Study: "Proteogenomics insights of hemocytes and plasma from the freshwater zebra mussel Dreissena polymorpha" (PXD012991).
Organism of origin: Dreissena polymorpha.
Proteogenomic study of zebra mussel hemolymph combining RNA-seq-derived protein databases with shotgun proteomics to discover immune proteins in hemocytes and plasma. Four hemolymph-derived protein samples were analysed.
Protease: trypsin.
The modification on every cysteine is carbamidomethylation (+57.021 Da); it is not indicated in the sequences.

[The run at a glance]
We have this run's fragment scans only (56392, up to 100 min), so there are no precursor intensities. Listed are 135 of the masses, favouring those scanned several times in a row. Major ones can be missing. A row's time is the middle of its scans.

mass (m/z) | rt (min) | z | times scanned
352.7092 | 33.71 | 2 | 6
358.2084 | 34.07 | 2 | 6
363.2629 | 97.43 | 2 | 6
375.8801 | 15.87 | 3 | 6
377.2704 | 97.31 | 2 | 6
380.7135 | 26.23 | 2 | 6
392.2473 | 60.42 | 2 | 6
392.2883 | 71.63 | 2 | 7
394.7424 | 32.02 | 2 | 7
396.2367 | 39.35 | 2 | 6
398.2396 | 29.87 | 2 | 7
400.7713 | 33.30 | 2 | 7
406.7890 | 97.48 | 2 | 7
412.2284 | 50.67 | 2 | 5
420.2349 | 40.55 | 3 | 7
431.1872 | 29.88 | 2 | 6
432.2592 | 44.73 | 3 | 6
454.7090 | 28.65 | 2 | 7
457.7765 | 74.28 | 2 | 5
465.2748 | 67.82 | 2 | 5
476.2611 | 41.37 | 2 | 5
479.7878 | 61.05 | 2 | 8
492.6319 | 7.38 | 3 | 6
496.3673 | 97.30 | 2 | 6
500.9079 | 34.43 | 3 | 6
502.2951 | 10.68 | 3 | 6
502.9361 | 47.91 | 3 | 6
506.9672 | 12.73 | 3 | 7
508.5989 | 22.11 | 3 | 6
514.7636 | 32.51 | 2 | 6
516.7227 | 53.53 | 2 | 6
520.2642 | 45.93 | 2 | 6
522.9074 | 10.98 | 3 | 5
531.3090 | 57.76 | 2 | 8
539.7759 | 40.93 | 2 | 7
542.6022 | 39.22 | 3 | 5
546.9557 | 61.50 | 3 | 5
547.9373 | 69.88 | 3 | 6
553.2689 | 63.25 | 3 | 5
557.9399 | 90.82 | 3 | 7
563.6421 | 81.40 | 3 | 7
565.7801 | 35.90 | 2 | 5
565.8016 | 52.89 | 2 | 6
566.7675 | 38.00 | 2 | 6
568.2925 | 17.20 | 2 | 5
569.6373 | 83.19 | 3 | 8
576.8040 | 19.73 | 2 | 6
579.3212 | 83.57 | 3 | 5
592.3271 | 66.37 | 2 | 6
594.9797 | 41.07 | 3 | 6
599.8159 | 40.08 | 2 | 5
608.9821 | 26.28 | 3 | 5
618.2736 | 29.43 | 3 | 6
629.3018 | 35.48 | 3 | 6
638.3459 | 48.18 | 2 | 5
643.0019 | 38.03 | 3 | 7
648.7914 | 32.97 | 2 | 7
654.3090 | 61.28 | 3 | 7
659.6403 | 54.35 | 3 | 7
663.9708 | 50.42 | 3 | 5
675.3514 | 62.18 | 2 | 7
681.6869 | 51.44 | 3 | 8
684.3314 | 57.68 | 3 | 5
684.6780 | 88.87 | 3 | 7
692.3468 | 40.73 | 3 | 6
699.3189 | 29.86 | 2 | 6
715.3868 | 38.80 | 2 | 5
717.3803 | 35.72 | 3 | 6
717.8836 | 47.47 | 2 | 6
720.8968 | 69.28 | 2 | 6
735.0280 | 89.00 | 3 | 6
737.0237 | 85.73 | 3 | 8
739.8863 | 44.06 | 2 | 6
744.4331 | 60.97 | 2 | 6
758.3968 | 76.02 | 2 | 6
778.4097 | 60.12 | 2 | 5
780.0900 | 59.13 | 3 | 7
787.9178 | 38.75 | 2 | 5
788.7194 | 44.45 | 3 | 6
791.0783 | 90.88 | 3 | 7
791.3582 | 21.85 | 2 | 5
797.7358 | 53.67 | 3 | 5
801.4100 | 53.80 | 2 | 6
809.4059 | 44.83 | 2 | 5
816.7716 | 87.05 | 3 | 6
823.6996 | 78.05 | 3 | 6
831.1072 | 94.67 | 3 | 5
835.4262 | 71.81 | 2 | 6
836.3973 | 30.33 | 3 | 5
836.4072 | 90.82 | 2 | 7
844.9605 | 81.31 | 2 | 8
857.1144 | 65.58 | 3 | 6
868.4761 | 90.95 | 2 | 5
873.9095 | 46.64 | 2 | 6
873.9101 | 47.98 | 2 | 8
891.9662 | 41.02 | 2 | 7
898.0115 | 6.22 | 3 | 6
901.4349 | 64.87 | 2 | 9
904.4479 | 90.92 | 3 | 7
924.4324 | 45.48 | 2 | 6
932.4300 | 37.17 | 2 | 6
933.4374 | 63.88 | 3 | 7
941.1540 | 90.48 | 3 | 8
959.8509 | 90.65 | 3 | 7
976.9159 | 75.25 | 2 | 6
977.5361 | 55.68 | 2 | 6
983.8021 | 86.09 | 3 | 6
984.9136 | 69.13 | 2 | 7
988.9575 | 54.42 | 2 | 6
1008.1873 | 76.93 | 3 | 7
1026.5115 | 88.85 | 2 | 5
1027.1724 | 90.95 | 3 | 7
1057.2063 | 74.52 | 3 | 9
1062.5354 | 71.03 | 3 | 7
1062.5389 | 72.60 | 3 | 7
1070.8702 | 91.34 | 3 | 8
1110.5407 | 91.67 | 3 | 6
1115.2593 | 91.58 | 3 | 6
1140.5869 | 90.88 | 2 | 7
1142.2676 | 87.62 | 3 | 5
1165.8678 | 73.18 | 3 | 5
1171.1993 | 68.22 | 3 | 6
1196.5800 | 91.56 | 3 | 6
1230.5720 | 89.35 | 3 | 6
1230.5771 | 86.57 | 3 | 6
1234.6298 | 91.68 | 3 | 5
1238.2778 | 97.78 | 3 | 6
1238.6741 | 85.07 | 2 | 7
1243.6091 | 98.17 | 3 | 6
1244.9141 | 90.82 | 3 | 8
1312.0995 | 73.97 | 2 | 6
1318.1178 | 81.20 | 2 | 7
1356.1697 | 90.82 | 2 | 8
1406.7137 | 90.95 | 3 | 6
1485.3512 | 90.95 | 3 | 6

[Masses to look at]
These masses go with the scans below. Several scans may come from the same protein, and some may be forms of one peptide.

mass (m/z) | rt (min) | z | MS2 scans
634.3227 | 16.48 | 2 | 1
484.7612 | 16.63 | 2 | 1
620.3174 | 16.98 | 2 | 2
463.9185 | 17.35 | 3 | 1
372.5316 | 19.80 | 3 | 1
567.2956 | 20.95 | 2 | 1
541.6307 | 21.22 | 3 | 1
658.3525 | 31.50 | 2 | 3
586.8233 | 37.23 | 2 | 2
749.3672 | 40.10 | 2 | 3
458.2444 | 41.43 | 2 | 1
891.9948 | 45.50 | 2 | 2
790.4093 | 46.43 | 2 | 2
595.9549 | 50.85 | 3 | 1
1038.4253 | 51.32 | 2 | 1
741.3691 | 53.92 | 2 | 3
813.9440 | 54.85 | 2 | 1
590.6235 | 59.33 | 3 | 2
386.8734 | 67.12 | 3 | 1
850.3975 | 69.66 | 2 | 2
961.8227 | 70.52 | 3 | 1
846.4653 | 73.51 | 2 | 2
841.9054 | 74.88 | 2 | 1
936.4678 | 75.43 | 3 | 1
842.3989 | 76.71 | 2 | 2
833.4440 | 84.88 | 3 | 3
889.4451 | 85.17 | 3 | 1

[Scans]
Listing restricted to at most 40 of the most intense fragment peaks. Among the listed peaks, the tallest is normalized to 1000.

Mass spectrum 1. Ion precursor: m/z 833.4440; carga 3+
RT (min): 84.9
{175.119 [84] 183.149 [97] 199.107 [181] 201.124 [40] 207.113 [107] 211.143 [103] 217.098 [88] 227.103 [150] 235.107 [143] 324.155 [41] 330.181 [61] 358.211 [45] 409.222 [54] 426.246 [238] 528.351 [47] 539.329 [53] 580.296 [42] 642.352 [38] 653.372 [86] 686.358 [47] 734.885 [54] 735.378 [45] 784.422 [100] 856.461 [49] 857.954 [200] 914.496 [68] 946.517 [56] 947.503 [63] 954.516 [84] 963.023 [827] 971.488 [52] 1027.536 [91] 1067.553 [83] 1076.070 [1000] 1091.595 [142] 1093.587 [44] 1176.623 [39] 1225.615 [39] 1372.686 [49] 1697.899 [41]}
Assigned peaks: none
Rank 1: unidentified

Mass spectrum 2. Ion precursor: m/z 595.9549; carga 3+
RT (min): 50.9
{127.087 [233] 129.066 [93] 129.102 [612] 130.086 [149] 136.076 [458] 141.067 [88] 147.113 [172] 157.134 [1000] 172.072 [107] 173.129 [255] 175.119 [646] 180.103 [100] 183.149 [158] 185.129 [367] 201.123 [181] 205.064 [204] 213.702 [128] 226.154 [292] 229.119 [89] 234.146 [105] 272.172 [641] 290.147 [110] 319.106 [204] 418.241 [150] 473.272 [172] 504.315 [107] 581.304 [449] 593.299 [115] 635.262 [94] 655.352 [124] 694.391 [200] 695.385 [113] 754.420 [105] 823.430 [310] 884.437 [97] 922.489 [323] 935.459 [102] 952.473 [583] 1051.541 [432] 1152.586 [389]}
Assigned peaks: 175.12: y1 +R, 290.15: y2 +D, 418.24: y3 +K, 581.30: y4 +Y, 694.39: y5 +I, 823.43: y6 +E, 952.47: y7 +E, 1051.54: y8 +V, 1152.59: y9 +T, 185.13: b2 +AI, 157.13: a2, 172.07: internal GN, 173.13: internal TV-CO, 201.12: internal TV, 205.06: internal M[Oxidation]G, 229.12: internal VE, 319.11: internal M[Oxidation]GN, 136.08: imm Y
Rank 1: AIM[Oxidation]GNMTVEEIYKDR [60%]; AIMGNM[Oxidation]TVEEIYKDR [40%]
Source protein: Band 7 domain-containing protein (DPMN_150656, A0A9D4FI36)

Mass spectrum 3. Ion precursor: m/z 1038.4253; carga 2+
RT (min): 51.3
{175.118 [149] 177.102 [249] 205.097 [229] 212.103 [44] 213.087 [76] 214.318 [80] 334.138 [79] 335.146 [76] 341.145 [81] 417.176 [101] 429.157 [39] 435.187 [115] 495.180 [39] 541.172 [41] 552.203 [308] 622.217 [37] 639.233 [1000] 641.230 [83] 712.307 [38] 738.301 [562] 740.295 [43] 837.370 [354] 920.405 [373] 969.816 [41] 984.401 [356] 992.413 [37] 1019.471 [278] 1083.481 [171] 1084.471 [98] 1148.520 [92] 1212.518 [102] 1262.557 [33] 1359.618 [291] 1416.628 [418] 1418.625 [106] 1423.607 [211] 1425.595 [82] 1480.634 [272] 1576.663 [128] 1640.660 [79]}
Assigned peaks: 175.12: y1 +R, 335.15: y2 +C, 495.18: y3 +C, 552.20: y4 +G, 639.23: y5 +S, 738.30: y6 +V, 837.37: y7 +V, 984.40: y8 +M[Oxidation], 1083.48: y9 +V, 1212.52: y10 +E, 1423.61: y12 +PN, 712.31: y12^2, 1480.63: y13 +G, 1640.66: y14 +C, 205.10: b2 +GF, 334.14: b3 +E, 435.19: b4 +T, 920.41: y8-CH4SO, 1019.47: y9-CH4SO, 1148.52: y10-CH4SO, 1262.56: y11-CH4SO, 1359.62: y12-CH4SO, 1416.63: y13-CH4SO, 1576.66: y14-CH4SO, 417.18: b4-H2O, 177.10: a2, 212.10: internal PN, 341.15: internal PNE, 429.16: internal CGPN
Rank 1: GFETCGPNEVM[Oxidation]VVSGCCR selected as M+1 [99%]
Source protein: Band 7 domain-containing protein (DPMN_150656, A0A9D4FI36)

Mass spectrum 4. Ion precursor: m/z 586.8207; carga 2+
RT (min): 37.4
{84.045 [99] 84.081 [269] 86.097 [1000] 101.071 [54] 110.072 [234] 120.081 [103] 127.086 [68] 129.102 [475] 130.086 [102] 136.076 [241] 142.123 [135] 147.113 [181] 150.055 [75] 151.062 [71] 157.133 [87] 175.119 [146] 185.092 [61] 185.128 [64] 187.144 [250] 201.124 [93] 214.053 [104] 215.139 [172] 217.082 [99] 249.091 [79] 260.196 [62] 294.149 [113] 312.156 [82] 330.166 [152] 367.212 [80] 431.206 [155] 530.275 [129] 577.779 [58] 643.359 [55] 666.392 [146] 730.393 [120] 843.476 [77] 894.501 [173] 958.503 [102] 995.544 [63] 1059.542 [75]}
Assigned peaks: 147.11: y1 +K, 294.15: y2 +M[Oxidation], 431.21: y3 +H, 730.39: y6 +SIV, 843.48: y7 +L, 958.50: y8 +D, 1059.54: y9 +T, 215.14: b2 +IT, 330.17: b3 +D, 530.28: b5 +LS, 643.36: b6 +I, 129.10: y1-H2O, 130.09: y1-NH3, 666.39: y6-CH4SO, 894.50: y8-CH4SO, 312.16: b3-H2O, 187.14: a2, 201.12: internal LS, 217.08: internal TD, 84.08: imm K-NH3, 86.10: imm L/I, 110.07: imm H
Rank 1: ITDLSIVHM[Oxidation]K [99%]
Source protein: VWFA domain-containing protein (DPMN_143807, A0A9D4JKC9)

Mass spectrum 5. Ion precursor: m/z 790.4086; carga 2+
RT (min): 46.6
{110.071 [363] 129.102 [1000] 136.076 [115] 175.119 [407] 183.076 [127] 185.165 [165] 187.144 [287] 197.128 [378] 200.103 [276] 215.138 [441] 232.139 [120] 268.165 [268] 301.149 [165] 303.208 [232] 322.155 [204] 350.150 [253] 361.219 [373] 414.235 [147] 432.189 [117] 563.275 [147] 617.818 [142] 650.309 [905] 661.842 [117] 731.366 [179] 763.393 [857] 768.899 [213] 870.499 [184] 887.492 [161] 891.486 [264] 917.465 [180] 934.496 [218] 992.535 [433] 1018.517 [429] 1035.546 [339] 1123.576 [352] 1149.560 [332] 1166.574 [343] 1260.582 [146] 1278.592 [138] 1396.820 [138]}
Assigned peaks: 175.12: y1 +R, 361.22: y3 +SV, 563.28: y5 +SD, 650.31: y6 +S, 763.39: y7 +I, 934.50: y8 +K[Carbamyl], 1035.55: y9 +T, 1166.57: y10 +M, 215.14: b2 +IT, 414.24: b4 +AQ, 917.47: y8-NH3, 1018.52: y9-NH3, 1149.56: y10-NH3, 197.13: b2-H2O, 268.17: b3-H2O, 187.14: a2, 200.10: internal AQ, 301.15: internal TAQ, 432.19: internal TAQM
Rank 1: ITAQMTK[Carbamyl]ISSDSVR [90%]
Source protein: VWFA domain-containing protein (DPMN_143807, A0A9D4JKC9)

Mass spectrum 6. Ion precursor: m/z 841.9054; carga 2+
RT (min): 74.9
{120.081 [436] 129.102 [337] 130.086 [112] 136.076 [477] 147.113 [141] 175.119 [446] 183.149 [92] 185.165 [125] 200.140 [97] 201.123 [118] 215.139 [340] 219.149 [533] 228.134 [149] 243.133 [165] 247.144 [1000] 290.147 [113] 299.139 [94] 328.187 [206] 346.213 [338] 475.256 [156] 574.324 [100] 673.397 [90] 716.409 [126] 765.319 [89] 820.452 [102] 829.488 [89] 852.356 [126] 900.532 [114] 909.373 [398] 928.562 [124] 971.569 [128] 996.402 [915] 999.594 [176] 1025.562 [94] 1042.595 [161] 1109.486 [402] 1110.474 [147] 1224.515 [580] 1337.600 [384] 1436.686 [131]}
Assigned peaks: 175.12: y1 +R, 290.15: y2 +D, 765.32: y6, 852.36: y7 +S, 909.37: y8 +G, 996.40: y9 +S, 1109.49: y10 +I, 1224.52: y11 +D, 1337.60: y12 +L, 247.14: b2 +VF, 346.21: b3 +V, 574.32: b5 +LD, 219.15: a2, 201.12: internal IS, 328.19: internal VLD, 475.26: internal FVLD, 120.08: imm F
Rank 1: VFVLDISGSMNTEDR [99%]
Source protein: VWFA domain-containing protein (DPMN_143807, A0A9D4JKC9)

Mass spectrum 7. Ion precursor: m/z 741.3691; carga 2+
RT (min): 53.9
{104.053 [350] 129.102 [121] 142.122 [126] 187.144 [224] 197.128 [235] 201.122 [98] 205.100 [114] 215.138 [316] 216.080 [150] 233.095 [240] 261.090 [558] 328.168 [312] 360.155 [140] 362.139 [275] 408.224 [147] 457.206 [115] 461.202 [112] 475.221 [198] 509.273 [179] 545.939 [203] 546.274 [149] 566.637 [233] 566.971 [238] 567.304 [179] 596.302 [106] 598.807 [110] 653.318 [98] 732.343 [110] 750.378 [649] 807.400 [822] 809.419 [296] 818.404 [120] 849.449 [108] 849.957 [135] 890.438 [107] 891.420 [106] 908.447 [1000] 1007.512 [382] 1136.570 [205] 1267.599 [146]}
Assigned peaks: 408.22: y3 +NFK, 509.27: y4 +T, 596.30: y5 +S, 653.32: y6 +G, 750.38: y7 +P, 807.40: y8 +G, 908.45: y9 +T, 1007.51: y10 +V, 1136.57: y11 +E, 1267.60: y12 +M, 215.14: b2 +LT, 475.22: b4 +ME, 129.10: y1-H2O, 890.44: y9-H2O, 891.42: y9-NH3, 197.13: b2-H2O, 328.17: b3-H2O, 457.21: b4-H2O, 187.14: a2, 201.12: internal VT, 205.10: internal TM-CO, 233.10: internal TM, 261.09: internal ME, 362.14: internal TME, 104.05: imm M
Rank 1: LTMEVTGPGSTNFK [99%]
Source protein: VWFA domain-containing protein (DPMN_143807, A0A9D4JKC9)

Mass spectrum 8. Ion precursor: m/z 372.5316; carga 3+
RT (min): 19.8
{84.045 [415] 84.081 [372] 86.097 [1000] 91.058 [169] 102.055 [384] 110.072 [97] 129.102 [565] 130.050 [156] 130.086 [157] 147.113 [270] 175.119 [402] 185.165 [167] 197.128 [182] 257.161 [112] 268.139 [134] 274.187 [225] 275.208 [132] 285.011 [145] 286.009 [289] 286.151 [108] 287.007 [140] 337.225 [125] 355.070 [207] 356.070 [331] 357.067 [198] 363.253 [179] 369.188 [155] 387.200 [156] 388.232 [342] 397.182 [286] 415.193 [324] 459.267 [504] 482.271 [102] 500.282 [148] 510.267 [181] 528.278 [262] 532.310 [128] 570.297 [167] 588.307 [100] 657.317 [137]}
Assigned peaks: 175.12: y1 +R, 274.19: y2 +V, 388.23: y3 +N, 459.27: y4 +A, 588.31: y5 +E, 286.15: b2 +ER, 415.19: b3 +E, 528.28: b4 +L, 657.32: b5 +E, 257.16: y2-NH3, 570.30: y5-H2O, 268.14: b2-H2O, 397.18: b3-H2O, 510.27: b4-H2O, 102.06: a1, 387.20: a3, 500.28: a4, 84.05: imm E-H2O, 86.10: imm L/I
Rank 1: ERELEANVR [99%]
Source protein: Band 7 domain-containing protein (DPMN_150656, A0A9D4FI36)

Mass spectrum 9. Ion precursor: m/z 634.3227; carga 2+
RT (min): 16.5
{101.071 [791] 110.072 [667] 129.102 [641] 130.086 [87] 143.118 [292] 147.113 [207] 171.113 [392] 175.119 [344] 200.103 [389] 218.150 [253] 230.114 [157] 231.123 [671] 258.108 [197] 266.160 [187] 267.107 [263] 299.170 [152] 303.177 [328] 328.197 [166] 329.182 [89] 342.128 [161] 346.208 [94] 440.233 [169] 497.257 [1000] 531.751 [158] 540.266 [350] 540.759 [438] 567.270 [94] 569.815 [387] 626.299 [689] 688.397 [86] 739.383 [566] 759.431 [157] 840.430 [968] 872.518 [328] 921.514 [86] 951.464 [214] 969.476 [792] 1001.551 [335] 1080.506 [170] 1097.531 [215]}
Assigned peaks: 175.12: y1 +R, 303.18: y2 +Q, 440.23: y3 +H, 497.26: y4 +G, 626.30: y5 +E, 739.38: y6 +L, 840.43: y7 +T, 969.48: y8 +E, 1097.53: y9 +Q, 171.11: b2 +VA, 299.17: b3 +Q, 951.46: y8-H2O, 1080.51: y9-NH3, 540.27: y9-H2O^2, 540.76: y9-NH3^2, 143.12: a2, 200.10: internal AQ, 230.11: internal QE-CO, 258.11: internal QE, 101.07: imm Q, 110.07: imm H
Rank 1: VAQETLEGHQR [99%]
Source protein: Band 7 domain-containing protein (DPMN_150656, A0A9D4FI36)
Probably mixed in: KHELATQIQAK (2+), giving 147.11: y1, 218.15: y2, 266.16: b2, 346.21: y3, 688.40: y6, 759.43: y7, 872.52: y8, 921.51: b8

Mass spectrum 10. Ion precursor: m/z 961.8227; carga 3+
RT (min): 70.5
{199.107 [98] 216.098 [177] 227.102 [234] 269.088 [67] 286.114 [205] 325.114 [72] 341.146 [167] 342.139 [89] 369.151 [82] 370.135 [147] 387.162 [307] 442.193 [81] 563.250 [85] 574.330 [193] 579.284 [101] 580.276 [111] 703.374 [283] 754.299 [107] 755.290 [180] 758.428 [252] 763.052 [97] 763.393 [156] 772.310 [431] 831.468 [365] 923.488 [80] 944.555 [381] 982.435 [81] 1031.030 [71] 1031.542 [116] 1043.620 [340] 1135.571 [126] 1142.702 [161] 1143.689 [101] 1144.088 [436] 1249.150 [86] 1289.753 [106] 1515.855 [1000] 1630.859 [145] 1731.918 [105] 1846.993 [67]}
Assigned peaks: none
Rank 1: no confident match

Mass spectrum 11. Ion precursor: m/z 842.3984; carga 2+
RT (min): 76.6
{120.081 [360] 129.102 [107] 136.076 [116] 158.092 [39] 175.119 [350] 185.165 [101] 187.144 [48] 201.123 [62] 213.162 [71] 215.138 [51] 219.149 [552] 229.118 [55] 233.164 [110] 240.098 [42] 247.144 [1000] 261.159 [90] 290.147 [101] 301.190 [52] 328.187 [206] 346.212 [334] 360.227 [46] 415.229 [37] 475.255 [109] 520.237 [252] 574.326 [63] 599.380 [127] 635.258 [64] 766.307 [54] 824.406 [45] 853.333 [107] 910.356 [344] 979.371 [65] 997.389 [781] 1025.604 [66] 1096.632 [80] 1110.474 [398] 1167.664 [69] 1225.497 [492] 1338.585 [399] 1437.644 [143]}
Compared with scan 6, the neutral mass is about 0.99 Da heavier. The peaks in common include scan 6's b2, b3, b5, y1 and y2. Shifted by that mass: that scan's y6 to 766.31, y7 to 853.33, y8 to 910.36, y9 to 997.39, y10 to 1110.47.
Assigned peaks: 175.12: y1 +R, 290.15: y2 +D, 520.24: y4 +TE, 635.26: y5 +N[Deamidated], 766.31: y6 +M, 853.33: y7 +S, 910.36: y8 +G, 997.39: y9 +S, 1110.47: y10 +I, 1225.50: y11 +D, 1338.59: y12 +L, 1437.64: y13 +V, 247.14: b2 +VF, 346.21: b3 +V, 574.33: b5 +LD, 158.09: y1-NH3, 979.37: y9-H2O, 219.15: a2, 201.12: internal IS, 229.12: internal LD, 328.19: internal VLD, 360.23: internal FVL, 475.26: internal FVLD, 120.08: imm F
Rank 1: VFVLDISGSMN[Deamidated]TEDR [99%]
Source protein: VWFA domain-containing protein (DPMN_143807, A0A9D4JKC9)

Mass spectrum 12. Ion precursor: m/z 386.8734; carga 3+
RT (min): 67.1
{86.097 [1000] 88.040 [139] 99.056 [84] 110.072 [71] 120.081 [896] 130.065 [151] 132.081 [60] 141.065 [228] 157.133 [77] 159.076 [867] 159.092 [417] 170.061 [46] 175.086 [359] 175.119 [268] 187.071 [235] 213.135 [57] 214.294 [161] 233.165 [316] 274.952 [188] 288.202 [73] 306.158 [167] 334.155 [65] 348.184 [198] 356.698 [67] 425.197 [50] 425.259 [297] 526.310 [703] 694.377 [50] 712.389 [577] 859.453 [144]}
Assigned peaks: 175.12: y1 +R, 288.20: y2 +I, 425.26: y3 +H, 213.14: y3^2, 526.31: y4 +T, 712.39: y5 +W, 356.70: y5^2, 859.45: y6 +F, 187.07: b2 +DA, 694.38: y5-H2O, 348.18: y5-NH3^2, 88.04: a1, 159.08: a2, 306.16: internal FW-CO, 334.16: internal FW, 86.10: imm L/I, 110.07: imm H, 120.08: imm F, 159.09: imm W
Rank 1: DALFWTHIR [99%]
Source protein: Ceramide transfer protein (DPMN_109710, A0A9D4QNA1)

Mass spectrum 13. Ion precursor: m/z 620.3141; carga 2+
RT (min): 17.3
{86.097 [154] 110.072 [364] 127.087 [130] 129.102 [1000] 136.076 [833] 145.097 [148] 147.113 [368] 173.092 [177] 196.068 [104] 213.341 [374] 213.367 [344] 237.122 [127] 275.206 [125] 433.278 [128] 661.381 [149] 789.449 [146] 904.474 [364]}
Assigned peaks: 147.11: y1 +K, 275.21: y2 +K, 433.28: y4 +SA, 661.38: y6 +EV, 789.45: y7 +Q, 904.47: y8 +D, 173.09: b2 +AT, 129.10: y1-H2O, 145.10: a2, 136.08: imm Y
Rank 1: ATYDQEVSAKK [99%]
Source protein: Band 7 domain-containing protein (DPMN_150656, A0A9D4FI36)

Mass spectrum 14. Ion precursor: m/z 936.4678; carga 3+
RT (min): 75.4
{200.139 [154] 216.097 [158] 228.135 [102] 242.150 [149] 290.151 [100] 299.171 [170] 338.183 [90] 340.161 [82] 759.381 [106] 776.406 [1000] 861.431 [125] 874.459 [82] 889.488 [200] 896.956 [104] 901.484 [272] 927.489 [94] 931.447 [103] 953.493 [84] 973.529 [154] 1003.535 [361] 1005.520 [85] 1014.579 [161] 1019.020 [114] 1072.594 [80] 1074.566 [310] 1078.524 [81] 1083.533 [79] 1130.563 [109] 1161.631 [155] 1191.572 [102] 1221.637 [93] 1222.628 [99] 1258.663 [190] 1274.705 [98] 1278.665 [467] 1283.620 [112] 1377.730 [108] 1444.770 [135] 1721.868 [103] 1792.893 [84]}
Assigned peaks: 901.48: y8, 1014.58: y9 +L, 1161.63: y10 +F, 1274.71: y11 +L, 1721.87: y15, 861.43: y15^2, 1792.89: y16 +A, 896.96: y16^2, 953.49: y17^2 +L, 1019.02: y18^2 +M, 1083.53: y19^2 +E, 1283.62: y23^2, 242.15: b2 +IQ, 299.17: b3 +G
Rank 1: IQGQSQEMLASACELFLGKNEAQVR [90%]
Source protein: Band 7 domain-containing protein (DPMN_150656, A0A9D4FI36)

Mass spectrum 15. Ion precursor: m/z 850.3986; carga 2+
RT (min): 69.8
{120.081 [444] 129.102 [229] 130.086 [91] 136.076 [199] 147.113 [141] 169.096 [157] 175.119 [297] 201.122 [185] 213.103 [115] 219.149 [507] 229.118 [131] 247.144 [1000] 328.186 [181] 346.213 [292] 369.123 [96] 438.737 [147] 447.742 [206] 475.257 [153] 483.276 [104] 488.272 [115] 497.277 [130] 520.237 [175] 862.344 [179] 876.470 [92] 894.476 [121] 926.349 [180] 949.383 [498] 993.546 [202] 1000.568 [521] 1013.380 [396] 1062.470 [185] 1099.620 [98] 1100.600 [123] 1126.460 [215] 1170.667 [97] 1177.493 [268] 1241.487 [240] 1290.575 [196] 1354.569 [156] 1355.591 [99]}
Compared with scan 11, this peptide measures about 16.00 Da heavier. Recurring here: that scan's b2, b3, y1 and y4. Moved by the same mass: scan 11's y8 to 926.35, y9 to 1013.38, y10 to 1126.46, y11 to 1241.49, y12 to 1354.57.
Assigned peaks: 175.12: y1 +R, 520.24: y4 +TED, 926.35: y8, 1013.38: y9 +S, 1126.46: y10 +I, 1241.49: y11 +D, 1354.57: y12 +L, 247.14: b2 +VF, 346.21: b3 +V, 949.38: y9-CH4SO, 1062.47: y10-CH4SO, 1177.49: y11-CH4SO, 1290.58: y12-CH4SO, 219.15: a2, 201.12: internal IS, 229.12: internal LD, 328.19: internal VLD, 475.26: internal FVLD, 120.08: imm F
Rank 1: VFVLDISGSM[Oxidation]N[Deamidated]TEDR [95%]
Source protein: VWFA domain-containing protein (DPMN_143807, A0A9D4JKC9)

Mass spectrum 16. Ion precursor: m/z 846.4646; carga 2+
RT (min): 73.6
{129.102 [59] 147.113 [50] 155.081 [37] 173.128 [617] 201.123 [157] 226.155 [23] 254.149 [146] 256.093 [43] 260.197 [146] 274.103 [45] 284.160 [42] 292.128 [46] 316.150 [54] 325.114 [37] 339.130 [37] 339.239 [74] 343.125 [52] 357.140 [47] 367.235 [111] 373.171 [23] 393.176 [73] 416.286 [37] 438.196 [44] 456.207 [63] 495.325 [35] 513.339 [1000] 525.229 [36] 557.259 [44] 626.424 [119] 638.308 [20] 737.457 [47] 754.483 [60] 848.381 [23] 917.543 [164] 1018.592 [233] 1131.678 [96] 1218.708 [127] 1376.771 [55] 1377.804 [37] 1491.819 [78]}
Assigned peaks: 147.11: y1 +K, 260.20: y2 +L, 416.29: y4 +GV, 513.34: y5 +P, 626.42: y6 +I, 754.48: y7 +Q, 917.54: y8 +Y, 1018.59: y9 +T, 1131.68: y10 +L, 1218.71: y11 +S, 1376.77: y13 +GT, 201.12: b2 +TV, 316.15: b3 +D, 373.17: b4 +G, 129.10: y1-H2O, 737.46: y7-NH3, 456.21: b5-H2O, 173.13: a2, 155.08: internal PG, 254.15: internal PGV, 256.09: internal DGT-H2O, 274.10: internal DGT, 292.13: internal YQ, 367.24: internal IPGV, 393.18: internal TYQ
Rank 1: TVDGTSLTYQIPGVLK [99%]
Source protein: VWFA domain-containing protein (DPMN_143807, A0A9D4JKC9)

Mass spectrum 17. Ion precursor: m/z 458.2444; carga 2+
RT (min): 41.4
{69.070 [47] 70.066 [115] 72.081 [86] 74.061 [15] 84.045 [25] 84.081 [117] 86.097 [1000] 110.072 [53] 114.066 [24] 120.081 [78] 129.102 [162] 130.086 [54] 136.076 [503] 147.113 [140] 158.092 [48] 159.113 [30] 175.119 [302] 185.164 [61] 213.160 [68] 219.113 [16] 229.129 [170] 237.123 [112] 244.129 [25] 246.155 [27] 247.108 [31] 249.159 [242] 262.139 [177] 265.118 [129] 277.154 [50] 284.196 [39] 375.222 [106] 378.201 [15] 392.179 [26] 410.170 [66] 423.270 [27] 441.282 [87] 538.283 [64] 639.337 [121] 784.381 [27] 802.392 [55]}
Assigned peaks: 147.11: y1 +K, 262.14: y2 +D, 375.22: y3 +L, 538.28: y4 +Y, 639.34: y5 +T, 802.39: y6 +Y, 277.15: b2 +IY, 378.20: b3 +T, 129.10: y1-H2O, 130.09: y1-NH3, 244.13: y2-H2O, 784.38: y6-H2O, 249.16: a2, 237.12: internal YT-CO, 247.11: internal YT-H2O, 265.12: internal YT, 392.18: internal YLD, 74.06: imm T, 84.08: imm K-NH3, 86.10: imm L/I, 136.08: imm Y
Rank 1: IYTYLDK [99%]
Source protein: VWFA domain-containing protein (DPMN_143807, A0A9D4JKC9)

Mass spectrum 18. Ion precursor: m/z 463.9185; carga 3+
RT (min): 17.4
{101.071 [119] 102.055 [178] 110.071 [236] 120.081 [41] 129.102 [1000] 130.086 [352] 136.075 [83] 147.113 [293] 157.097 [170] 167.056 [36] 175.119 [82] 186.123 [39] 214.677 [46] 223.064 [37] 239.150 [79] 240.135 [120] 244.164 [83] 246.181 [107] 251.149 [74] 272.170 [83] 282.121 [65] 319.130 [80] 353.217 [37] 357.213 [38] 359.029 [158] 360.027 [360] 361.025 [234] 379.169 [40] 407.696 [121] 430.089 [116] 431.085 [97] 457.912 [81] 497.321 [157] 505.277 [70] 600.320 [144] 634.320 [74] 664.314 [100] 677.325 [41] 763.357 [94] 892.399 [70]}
Assigned peaks: 147.11: y1 +K, 246.18: y2 +V, 505.28: y4 +MQ, 634.32: y5 +E, 763.36: y6 +E, 892.40: y7 +E, 129.10: y1-H2O, 130.09: y1-NH3, 357.21: y3-NH3, 239.15: b2-H2O, 240.14: b2-NH3, 353.22: b3-NH3, 101.07: a1, 457.91: precursor-H2O^3, 102.06: imm E
Rank 1: QKIKEEEMQVK [99%]
Source protein: Band 7 domain-containing protein (DPMN_150656, A0A9D4FI36)

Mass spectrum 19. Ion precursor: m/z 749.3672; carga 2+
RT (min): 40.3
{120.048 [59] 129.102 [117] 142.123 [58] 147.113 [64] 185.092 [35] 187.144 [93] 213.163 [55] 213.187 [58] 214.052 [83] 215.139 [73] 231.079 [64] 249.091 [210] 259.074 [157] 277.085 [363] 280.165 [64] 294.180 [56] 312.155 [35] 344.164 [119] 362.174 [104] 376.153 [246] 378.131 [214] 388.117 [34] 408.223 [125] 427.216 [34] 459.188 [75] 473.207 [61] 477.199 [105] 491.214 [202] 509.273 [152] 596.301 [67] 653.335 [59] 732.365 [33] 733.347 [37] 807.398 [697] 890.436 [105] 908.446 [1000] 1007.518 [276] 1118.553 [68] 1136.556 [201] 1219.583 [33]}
Compared with scan 7, the neutral mass is about 16.00 Da heavier. Recurring here: scan 7's b2, y3, y4, y5, y8, y9, y10 and y11. Shifted by that mass: that scan's b4 to 491.21.
Assigned peaks: 147.11: y1 +K, 294.18: y2 +F, 408.22: y3 +N, 509.27: y4 +T, 596.30: y5 +S, 807.40: y8 +GPG, 908.45: y9 +T, 1007.52: y10 +V, 1136.56: y11 +E, 215.14: b2 +LT, 362.17: b3 +M[Oxidation], 491.21: b4 +E, 129.10: y1-H2O, 732.37: y7-H2O, 733.35: y7-NH3, 890.44: y9-H2O, 1118.55: y11-H2O, 344.16: b3-H2O, 427.22: b4-CH4SO, 473.21: b4-H2O, 187.14: a2, 231.08: internal TM[Oxidation]-H2O, 249.09: internal TM[Oxidation], 259.07: internal M[Oxidation]E-H2O, 277.09: internal M[Oxidation]E, 376.15: internal M[Oxidation]EV, 378.13: internal TM[Oxidation]E, 477.20: internal TM[Oxidation]EV
Rank 1: LTM[Oxidation]EVTGPGSTNFK [99%]
Source protein: VWFA domain-containing protein (DPMN_143807, A0A9D4JKC9)

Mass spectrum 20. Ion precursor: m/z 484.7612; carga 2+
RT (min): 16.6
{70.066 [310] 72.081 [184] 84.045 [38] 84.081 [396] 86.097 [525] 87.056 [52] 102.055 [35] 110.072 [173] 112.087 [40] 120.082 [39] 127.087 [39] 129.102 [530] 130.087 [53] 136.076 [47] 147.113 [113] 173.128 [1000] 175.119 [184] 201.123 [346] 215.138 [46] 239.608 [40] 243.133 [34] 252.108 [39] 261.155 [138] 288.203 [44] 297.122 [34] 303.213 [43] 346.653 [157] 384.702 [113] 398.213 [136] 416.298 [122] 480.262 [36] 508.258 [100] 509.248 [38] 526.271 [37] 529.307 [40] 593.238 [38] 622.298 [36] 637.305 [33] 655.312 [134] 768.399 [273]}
Assigned peaks: 147.11: y1 +K, 261.16: y2 +N, 398.21: y3 +H, 526.27: y4 +Q, 655.31: y5 +E, 768.40: y6 +L, 384.70: y6^2, 201.12: b2 +SL, 129.10: y1-H2O, 130.09: y1-NH3, 508.26: y4-H2O, 509.25: y4-NH3, 637.31: y5-H2O, 173.13: a2, 215.14: internal LE-CO, 243.13: internal LE, 252.11: internal HN, 84.05: imm E-H2O, 84.08: imm K-NH3, 86.10: imm L/I, 87.06: imm N, 102.06: imm E, 110.07: imm H
Rank 1: SLLEQHNK [99%]
Source protein: Ceramide transfer protein (DPMN_109710, A0A9D4QNA1)

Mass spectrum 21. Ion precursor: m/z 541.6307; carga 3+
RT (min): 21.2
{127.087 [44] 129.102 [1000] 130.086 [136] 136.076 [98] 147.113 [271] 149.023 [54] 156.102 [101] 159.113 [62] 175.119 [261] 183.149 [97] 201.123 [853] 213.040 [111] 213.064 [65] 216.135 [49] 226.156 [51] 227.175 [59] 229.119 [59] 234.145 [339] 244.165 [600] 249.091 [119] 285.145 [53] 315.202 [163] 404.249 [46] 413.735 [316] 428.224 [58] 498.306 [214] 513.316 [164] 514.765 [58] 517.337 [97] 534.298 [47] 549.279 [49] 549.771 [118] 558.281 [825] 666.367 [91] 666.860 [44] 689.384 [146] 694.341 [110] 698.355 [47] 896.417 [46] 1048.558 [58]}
Assigned peaks: 147.11: y1 +K, 234.15: y2 +S, 404.25: y4 +GI, 517.34: y5 +I, 689.38: y7 +GD, 1048.56: y11, 698.36: y14^2 +TM[Oxidation]V, 129.10: y1-H2O, 130.09: y1-NH3, 216.14: y2-H2O
Rank 1: KVTM[Oxidation]VSSGKGDIGISK [90%]
Source protein: Band 7 domain-containing protein (DPMN_150656, A0A9D4FI36)

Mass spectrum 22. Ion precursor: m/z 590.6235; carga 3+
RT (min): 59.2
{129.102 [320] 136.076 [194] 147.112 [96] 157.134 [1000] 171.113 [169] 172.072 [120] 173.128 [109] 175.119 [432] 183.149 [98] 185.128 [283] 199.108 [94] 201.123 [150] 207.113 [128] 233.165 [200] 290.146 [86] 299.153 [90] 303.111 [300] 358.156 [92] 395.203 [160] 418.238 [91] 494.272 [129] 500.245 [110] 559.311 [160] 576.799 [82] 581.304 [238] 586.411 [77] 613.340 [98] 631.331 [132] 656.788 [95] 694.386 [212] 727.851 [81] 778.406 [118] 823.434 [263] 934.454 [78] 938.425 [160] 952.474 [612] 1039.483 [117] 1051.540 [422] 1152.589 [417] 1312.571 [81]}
Assigned peaks: 175.12: y1 +R, 290.15: y2 +D, 418.24: y3 +K, 581.30: y4 +Y, 694.39: y5 +I, 823.43: y6 +E, 952.47: y7 +E, 1051.54: y8 +V, 1152.59: y9 +T, 576.80: y9^2, 727.85: y12^2 +GNM, 185.13: b2 +AI, 934.45: y7-H2O, 157.13: a2, 172.07: internal GN, 173.13: internal TV-CO, 201.12: internal TV, 303.11: internal MGN, 136.08: imm Y
Rank 1: AIMGNMTVEEIYKDR [99%]
Source protein: Band 7 domain-containing protein (DPMN_150656, A0A9D4FI36)

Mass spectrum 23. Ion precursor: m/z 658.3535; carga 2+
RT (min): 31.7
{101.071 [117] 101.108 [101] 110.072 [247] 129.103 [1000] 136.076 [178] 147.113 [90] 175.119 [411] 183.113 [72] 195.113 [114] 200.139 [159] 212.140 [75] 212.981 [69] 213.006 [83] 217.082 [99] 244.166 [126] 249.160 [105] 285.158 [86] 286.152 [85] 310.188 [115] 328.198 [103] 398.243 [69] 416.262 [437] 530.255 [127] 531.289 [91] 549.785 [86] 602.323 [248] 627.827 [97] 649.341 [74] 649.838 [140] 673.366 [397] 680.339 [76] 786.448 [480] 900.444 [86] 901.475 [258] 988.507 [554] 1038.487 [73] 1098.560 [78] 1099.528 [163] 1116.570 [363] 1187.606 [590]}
Assigned peaks: 175.12: y1 +R, 416.26: y3 +LQ, 531.29: y4 +D, 602.32: y5 +A, 673.37: y6 +A, 786.45: y7 +L, 901.48: y8 +D, 988.51: y9 +S, 1116.57: y10 +Q, 1187.61: y11 +A, 200.14: b2 +KA, 328.20: b3 +Q, 530.26: b5 +SD, 900.44: b9, 286.15: y2-NH3, 1098.56: y10-H2O, 549.79: y10-H2O^2, 183.11: b2-NH3, 310.19: b3-H2O, 101.11: a1, 649.84: precursor-NH3^2, 101.07: imm Q
Rank 1: KAQSDLAADLQR [99%]
Source protein: Band 7 domain-containing protein (DPMN_150656, A0A9D4FI36)

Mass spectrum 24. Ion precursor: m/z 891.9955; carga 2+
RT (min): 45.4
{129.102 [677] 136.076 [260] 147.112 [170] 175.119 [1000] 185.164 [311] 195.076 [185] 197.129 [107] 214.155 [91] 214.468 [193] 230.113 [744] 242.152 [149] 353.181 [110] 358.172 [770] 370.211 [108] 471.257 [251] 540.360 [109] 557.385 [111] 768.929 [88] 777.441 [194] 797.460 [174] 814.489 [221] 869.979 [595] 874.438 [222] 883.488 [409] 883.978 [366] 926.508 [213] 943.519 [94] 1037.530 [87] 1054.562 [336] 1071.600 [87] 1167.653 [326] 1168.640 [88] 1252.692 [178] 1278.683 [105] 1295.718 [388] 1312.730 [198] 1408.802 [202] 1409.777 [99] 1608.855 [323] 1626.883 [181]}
Assigned peaks: 175.12: y1 +R, 557.39: y4 +IIR, 814.49: y6 +QE, 1071.60: y8 +QE, 1312.73: y10 +QL, 777.44: y12^2 +QI, 230.11: b2 +TQ, 358.17: b3 +Q, 471.26: b4 +I, 1608.86: b13, 540.36: y4-NH3, 797.46: y6-NH3, 926.51: y7-NH3, 1054.56: y8-NH3, 1167.65: y9-NH3, 1408.80: y11-NH3, 768.93: y12-NH3^2, 883.49: precursor-NH3^2, 214.16: internal QI-CO, 242.15: internal QI, 370.21: internal QQI
Rank 1: TQQIQLQEQEIIRR [99%]
Source protein: Band 7 domain-containing protein (DPMN_150656, A0A9D4FI36)

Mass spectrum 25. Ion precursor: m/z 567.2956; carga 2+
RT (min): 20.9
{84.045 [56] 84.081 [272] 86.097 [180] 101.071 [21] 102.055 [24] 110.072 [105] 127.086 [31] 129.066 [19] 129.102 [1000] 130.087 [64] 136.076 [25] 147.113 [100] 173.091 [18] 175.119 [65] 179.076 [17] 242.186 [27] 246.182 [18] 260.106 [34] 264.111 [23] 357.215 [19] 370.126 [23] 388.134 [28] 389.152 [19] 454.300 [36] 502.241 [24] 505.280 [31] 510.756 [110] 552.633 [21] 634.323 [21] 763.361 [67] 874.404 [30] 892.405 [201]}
Compared with scan 18, the neutral mass is about 256.16 Da lighter. The peaks in common include that scan's y1, y2, y4, y5, y6 and y7.
Assigned peaks: 147.11: y1 +K, 246.18: y2 +V, 505.28: y4 +MQ, 634.32: y5 +E, 763.36: y6 +E, 892.41: y7 +E, 510.76: y8^2 +K, 242.19: b2 +IK, 129.10: y1-H2O, 130.09: y1-NH3, 357.22: y3-NH3, 874.40: y7-H2O, 502.24: y8-NH3^2, 370.13: internal EEE-H2O, 388.13: internal EEE, 389.15: internal EMQ, 84.05: imm E-H2O, 84.08: imm K-NH3, 86.10: imm L/I, 101.07: imm Q, 102.06: imm E
Rank 1: IKEEEMQVK [99%]
Source protein: Band 7 domain-containing protein (DPMN_150656, A0A9D4FI36)

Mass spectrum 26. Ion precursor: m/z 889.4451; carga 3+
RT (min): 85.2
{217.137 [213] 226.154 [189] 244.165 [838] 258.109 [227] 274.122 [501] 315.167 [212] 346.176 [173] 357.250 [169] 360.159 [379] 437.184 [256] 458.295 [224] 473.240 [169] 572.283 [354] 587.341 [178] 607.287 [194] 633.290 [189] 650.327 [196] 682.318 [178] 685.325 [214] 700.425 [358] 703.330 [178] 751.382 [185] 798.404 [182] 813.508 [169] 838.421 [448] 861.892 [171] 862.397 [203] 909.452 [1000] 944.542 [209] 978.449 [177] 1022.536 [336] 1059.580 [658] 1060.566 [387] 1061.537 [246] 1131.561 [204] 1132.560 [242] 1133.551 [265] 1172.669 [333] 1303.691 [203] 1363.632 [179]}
Assigned peaks: 244.17: y2 +PK, 357.25: y3 +L, 458.30: y4 +T, 587.34: y5 +E, 700.43: y6 +L, 813.51: y7 +I, 944.54: y8 +M, 1059.58: y9 +D, 1172.67: y10 +I, 1303.69: y11 +M, 315.17: b3 +KAD, 572.28: b5 +AW, 1363.63: b12, 682.32: b12^2, 861.89: b15^2 +MID, 226.15: y2-H2O, 1132.56: y19-NH3^2, 258.11: internal ADA, 360.16: internal MID, 473.24: internal IDMI, 862.40: b15^2 13C
Rank 1: KADAWKDYQDAAMIDMILETLPK [99%]
Source protein: Band 7 domain-containing protein (DPMN_150656, A0A9D4FI36)
Probably mixed in: LCYVALDFEQEM[Oxidation]QIASTSSSLEK (3+), giving 274.12: b2, 437.18: b3, 607.29: b5, 751.38: y7, 838.42: y8, 909.45: y9, 1022.54: y10

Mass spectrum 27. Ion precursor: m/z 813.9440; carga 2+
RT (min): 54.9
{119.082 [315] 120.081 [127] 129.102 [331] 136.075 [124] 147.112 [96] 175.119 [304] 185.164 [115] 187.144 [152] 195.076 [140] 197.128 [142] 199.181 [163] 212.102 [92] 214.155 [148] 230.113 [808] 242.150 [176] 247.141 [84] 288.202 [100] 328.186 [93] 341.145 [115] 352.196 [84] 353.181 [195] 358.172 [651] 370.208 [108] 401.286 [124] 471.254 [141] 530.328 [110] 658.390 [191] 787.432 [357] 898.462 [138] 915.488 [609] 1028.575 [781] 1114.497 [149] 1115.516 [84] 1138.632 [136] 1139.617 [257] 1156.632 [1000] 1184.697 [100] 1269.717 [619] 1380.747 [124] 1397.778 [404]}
Against scan 24, this peptide measures about 156.10 Da lighter. Shared peaks include that scan's b2, b3, b4 and y1. Shifted by that mass: that scan's y4 to 401.29 (y3 here), y6 to 658.39 (y5 here), y8 to 915.49 (y7 here), y10 to 1156.63 (y9 here).
Assigned peaks: 175.12: y1 +R, 288.20: y2 +I, 401.29: y3 +I, 530.33: y4 +E, 658.39: y5 +Q, 787.43: y6 +E, 915.49: y7 +Q, 1028.58: y8 +L, 1156.63: y9 +Q, 1269.72: y10 +I, 1397.78: y11 +Q, 230.11: b2 +TQ, 358.17: b3 +Q, 471.25: b4 +I, 898.46: y7-NH3, 1138.63: y9-H2O, 1139.62: y9-NH3, 1380.75: y11-NH3, 212.10: b2-H2O, 341.15: b3-NH3, 214.16: internal QI-CO, 242.15: internal QI, 370.21: internal QQI
Rank 1: TQQIQLQEQEIIR [99%]
Source protein: Band 7 domain-containing protein (DPMN_150656, A0A9D4FI36)

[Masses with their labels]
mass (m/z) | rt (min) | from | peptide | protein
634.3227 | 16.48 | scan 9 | VAQETLEGHQR | Band 7 domain-containing protein (A0A9D4FI36)
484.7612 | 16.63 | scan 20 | SLLEQHNK | Ceramide transfer protein (A0A9D4QNA1)
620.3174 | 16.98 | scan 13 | ATYDQEVSAKK | Band 7 domain-containing protein (A0A9D4FI36)
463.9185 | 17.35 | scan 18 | QKIKEEEMQVK | Band 7 domain-containing protein (A0A9D4FI36)
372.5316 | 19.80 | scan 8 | ERELEANVR | Band 7 domain-containing protein (A0A9D4FI36)
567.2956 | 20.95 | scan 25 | IKEEEMQVK | Band 7 domain-containing protein (A0A9D4FI36)
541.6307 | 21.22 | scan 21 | KVTM[Oxidation]VSSGKGDIGISK | Band 7 domain-containing protein (A0A9D4FI36)
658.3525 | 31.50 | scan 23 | KAQSDLAADLQR | Band 7 domain-containing protein (A0A9D4FI36)
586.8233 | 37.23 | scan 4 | ITDLSIVHM[Oxidation]K | VWFA domain-containing protein (A0A9D4JKC9)
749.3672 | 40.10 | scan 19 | LTM[Oxidation]EVTGPGSTNFK | VWFA domain-containing protein (A0A9D4JKC9)
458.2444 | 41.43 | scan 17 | IYTYLDK | VWFA domain-containing protein (A0A9D4JKC9)
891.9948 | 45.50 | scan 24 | TQQIQLQEQEIIRR | Band 7 domain-containing protein (A0A9D4FI36)
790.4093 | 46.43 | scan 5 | ITAQMTK[Carbamyl]ISSDSVR | VWFA domain-containing protein (A0A9D4JKC9)
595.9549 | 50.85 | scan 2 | AIM[Oxidation]GNMTVEEIYKDR (site uncertain) | Band 7 domain-containing protein (A0A9D4FI36)
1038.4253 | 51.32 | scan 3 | GFETCGPNEVM[Oxidation]VVSGCCR selected as M+1 | Band 7 domain-containing protein (A0A9D4FI36)
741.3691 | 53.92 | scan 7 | LTMEVTGPGSTNFK | VWFA domain-containing protein (A0A9D4JKC9)
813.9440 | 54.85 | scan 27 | TQQIQLQEQEIIR | Band 7 domain-containing protein (A0A9D4FI36)
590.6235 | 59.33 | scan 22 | AIMGNMTVEEIYKDR | Band 7 domain-containing protein (A0A9D4FI36)
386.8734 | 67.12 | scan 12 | DALFWTHIR | Ceramide transfer protein (A0A9D4QNA1)
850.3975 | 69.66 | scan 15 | VFVLDISGSM[Oxidation]N[Deamidated]TEDR | VWFA domain-containing protein (A0A9D4JKC9)
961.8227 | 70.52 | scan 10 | unknown | -
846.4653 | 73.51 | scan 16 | TVDGTSLTYQIPGVLK | VWFA domain-containing protein (A0A9D4JKC9)
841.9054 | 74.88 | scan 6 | VFVLDISGSMNTEDR | VWFA domain-containing protein (A0A9D4JKC9)
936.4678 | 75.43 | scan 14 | IQGQSQEMLASACELFLGKNEAQVR | Band 7 domain-containing protein (A0A9D4FI36)
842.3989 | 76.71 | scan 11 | VFVLDISGSMN[Deamidated]TEDR | VWFA domain-containing protein (A0A9D4JKC9)
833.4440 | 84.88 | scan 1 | unknown | -
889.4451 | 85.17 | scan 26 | KADAWKDYQDAAMIDMILETLPK | Band 7 domain-containing protein (A0A9D4FI36)

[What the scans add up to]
- Scans 2, 3, 8, 9, 13, 14, 18, 21, 22, 23, 24, 25, 26 and 27: 13 peptides of Band 7 domain-containing protein (DPMN_150656, A0A9D4FI36). These scans cover residues 2-19, 74-98, 100-125, 222-243, 248-258, 263-285, 342-364 and 378-393 of its 428 residues.
- Scans 4, 5, 6, 7, 11, 15, 16, 17 and 19: 6 peptides of VWFA domain-containing protein (DPMN_143807, A0A9D4JKC9). These scans cover residues 307-321, 354-367, 459-465, 532-561 and 735-744 of its 908 residues.
- Scans 12 and 20: 2 peptides of Ceramide transfer protein (DPMN_109710, A0A9D4QNA1). These scans cover residues 296-303 and 481-489 of its 598 residues.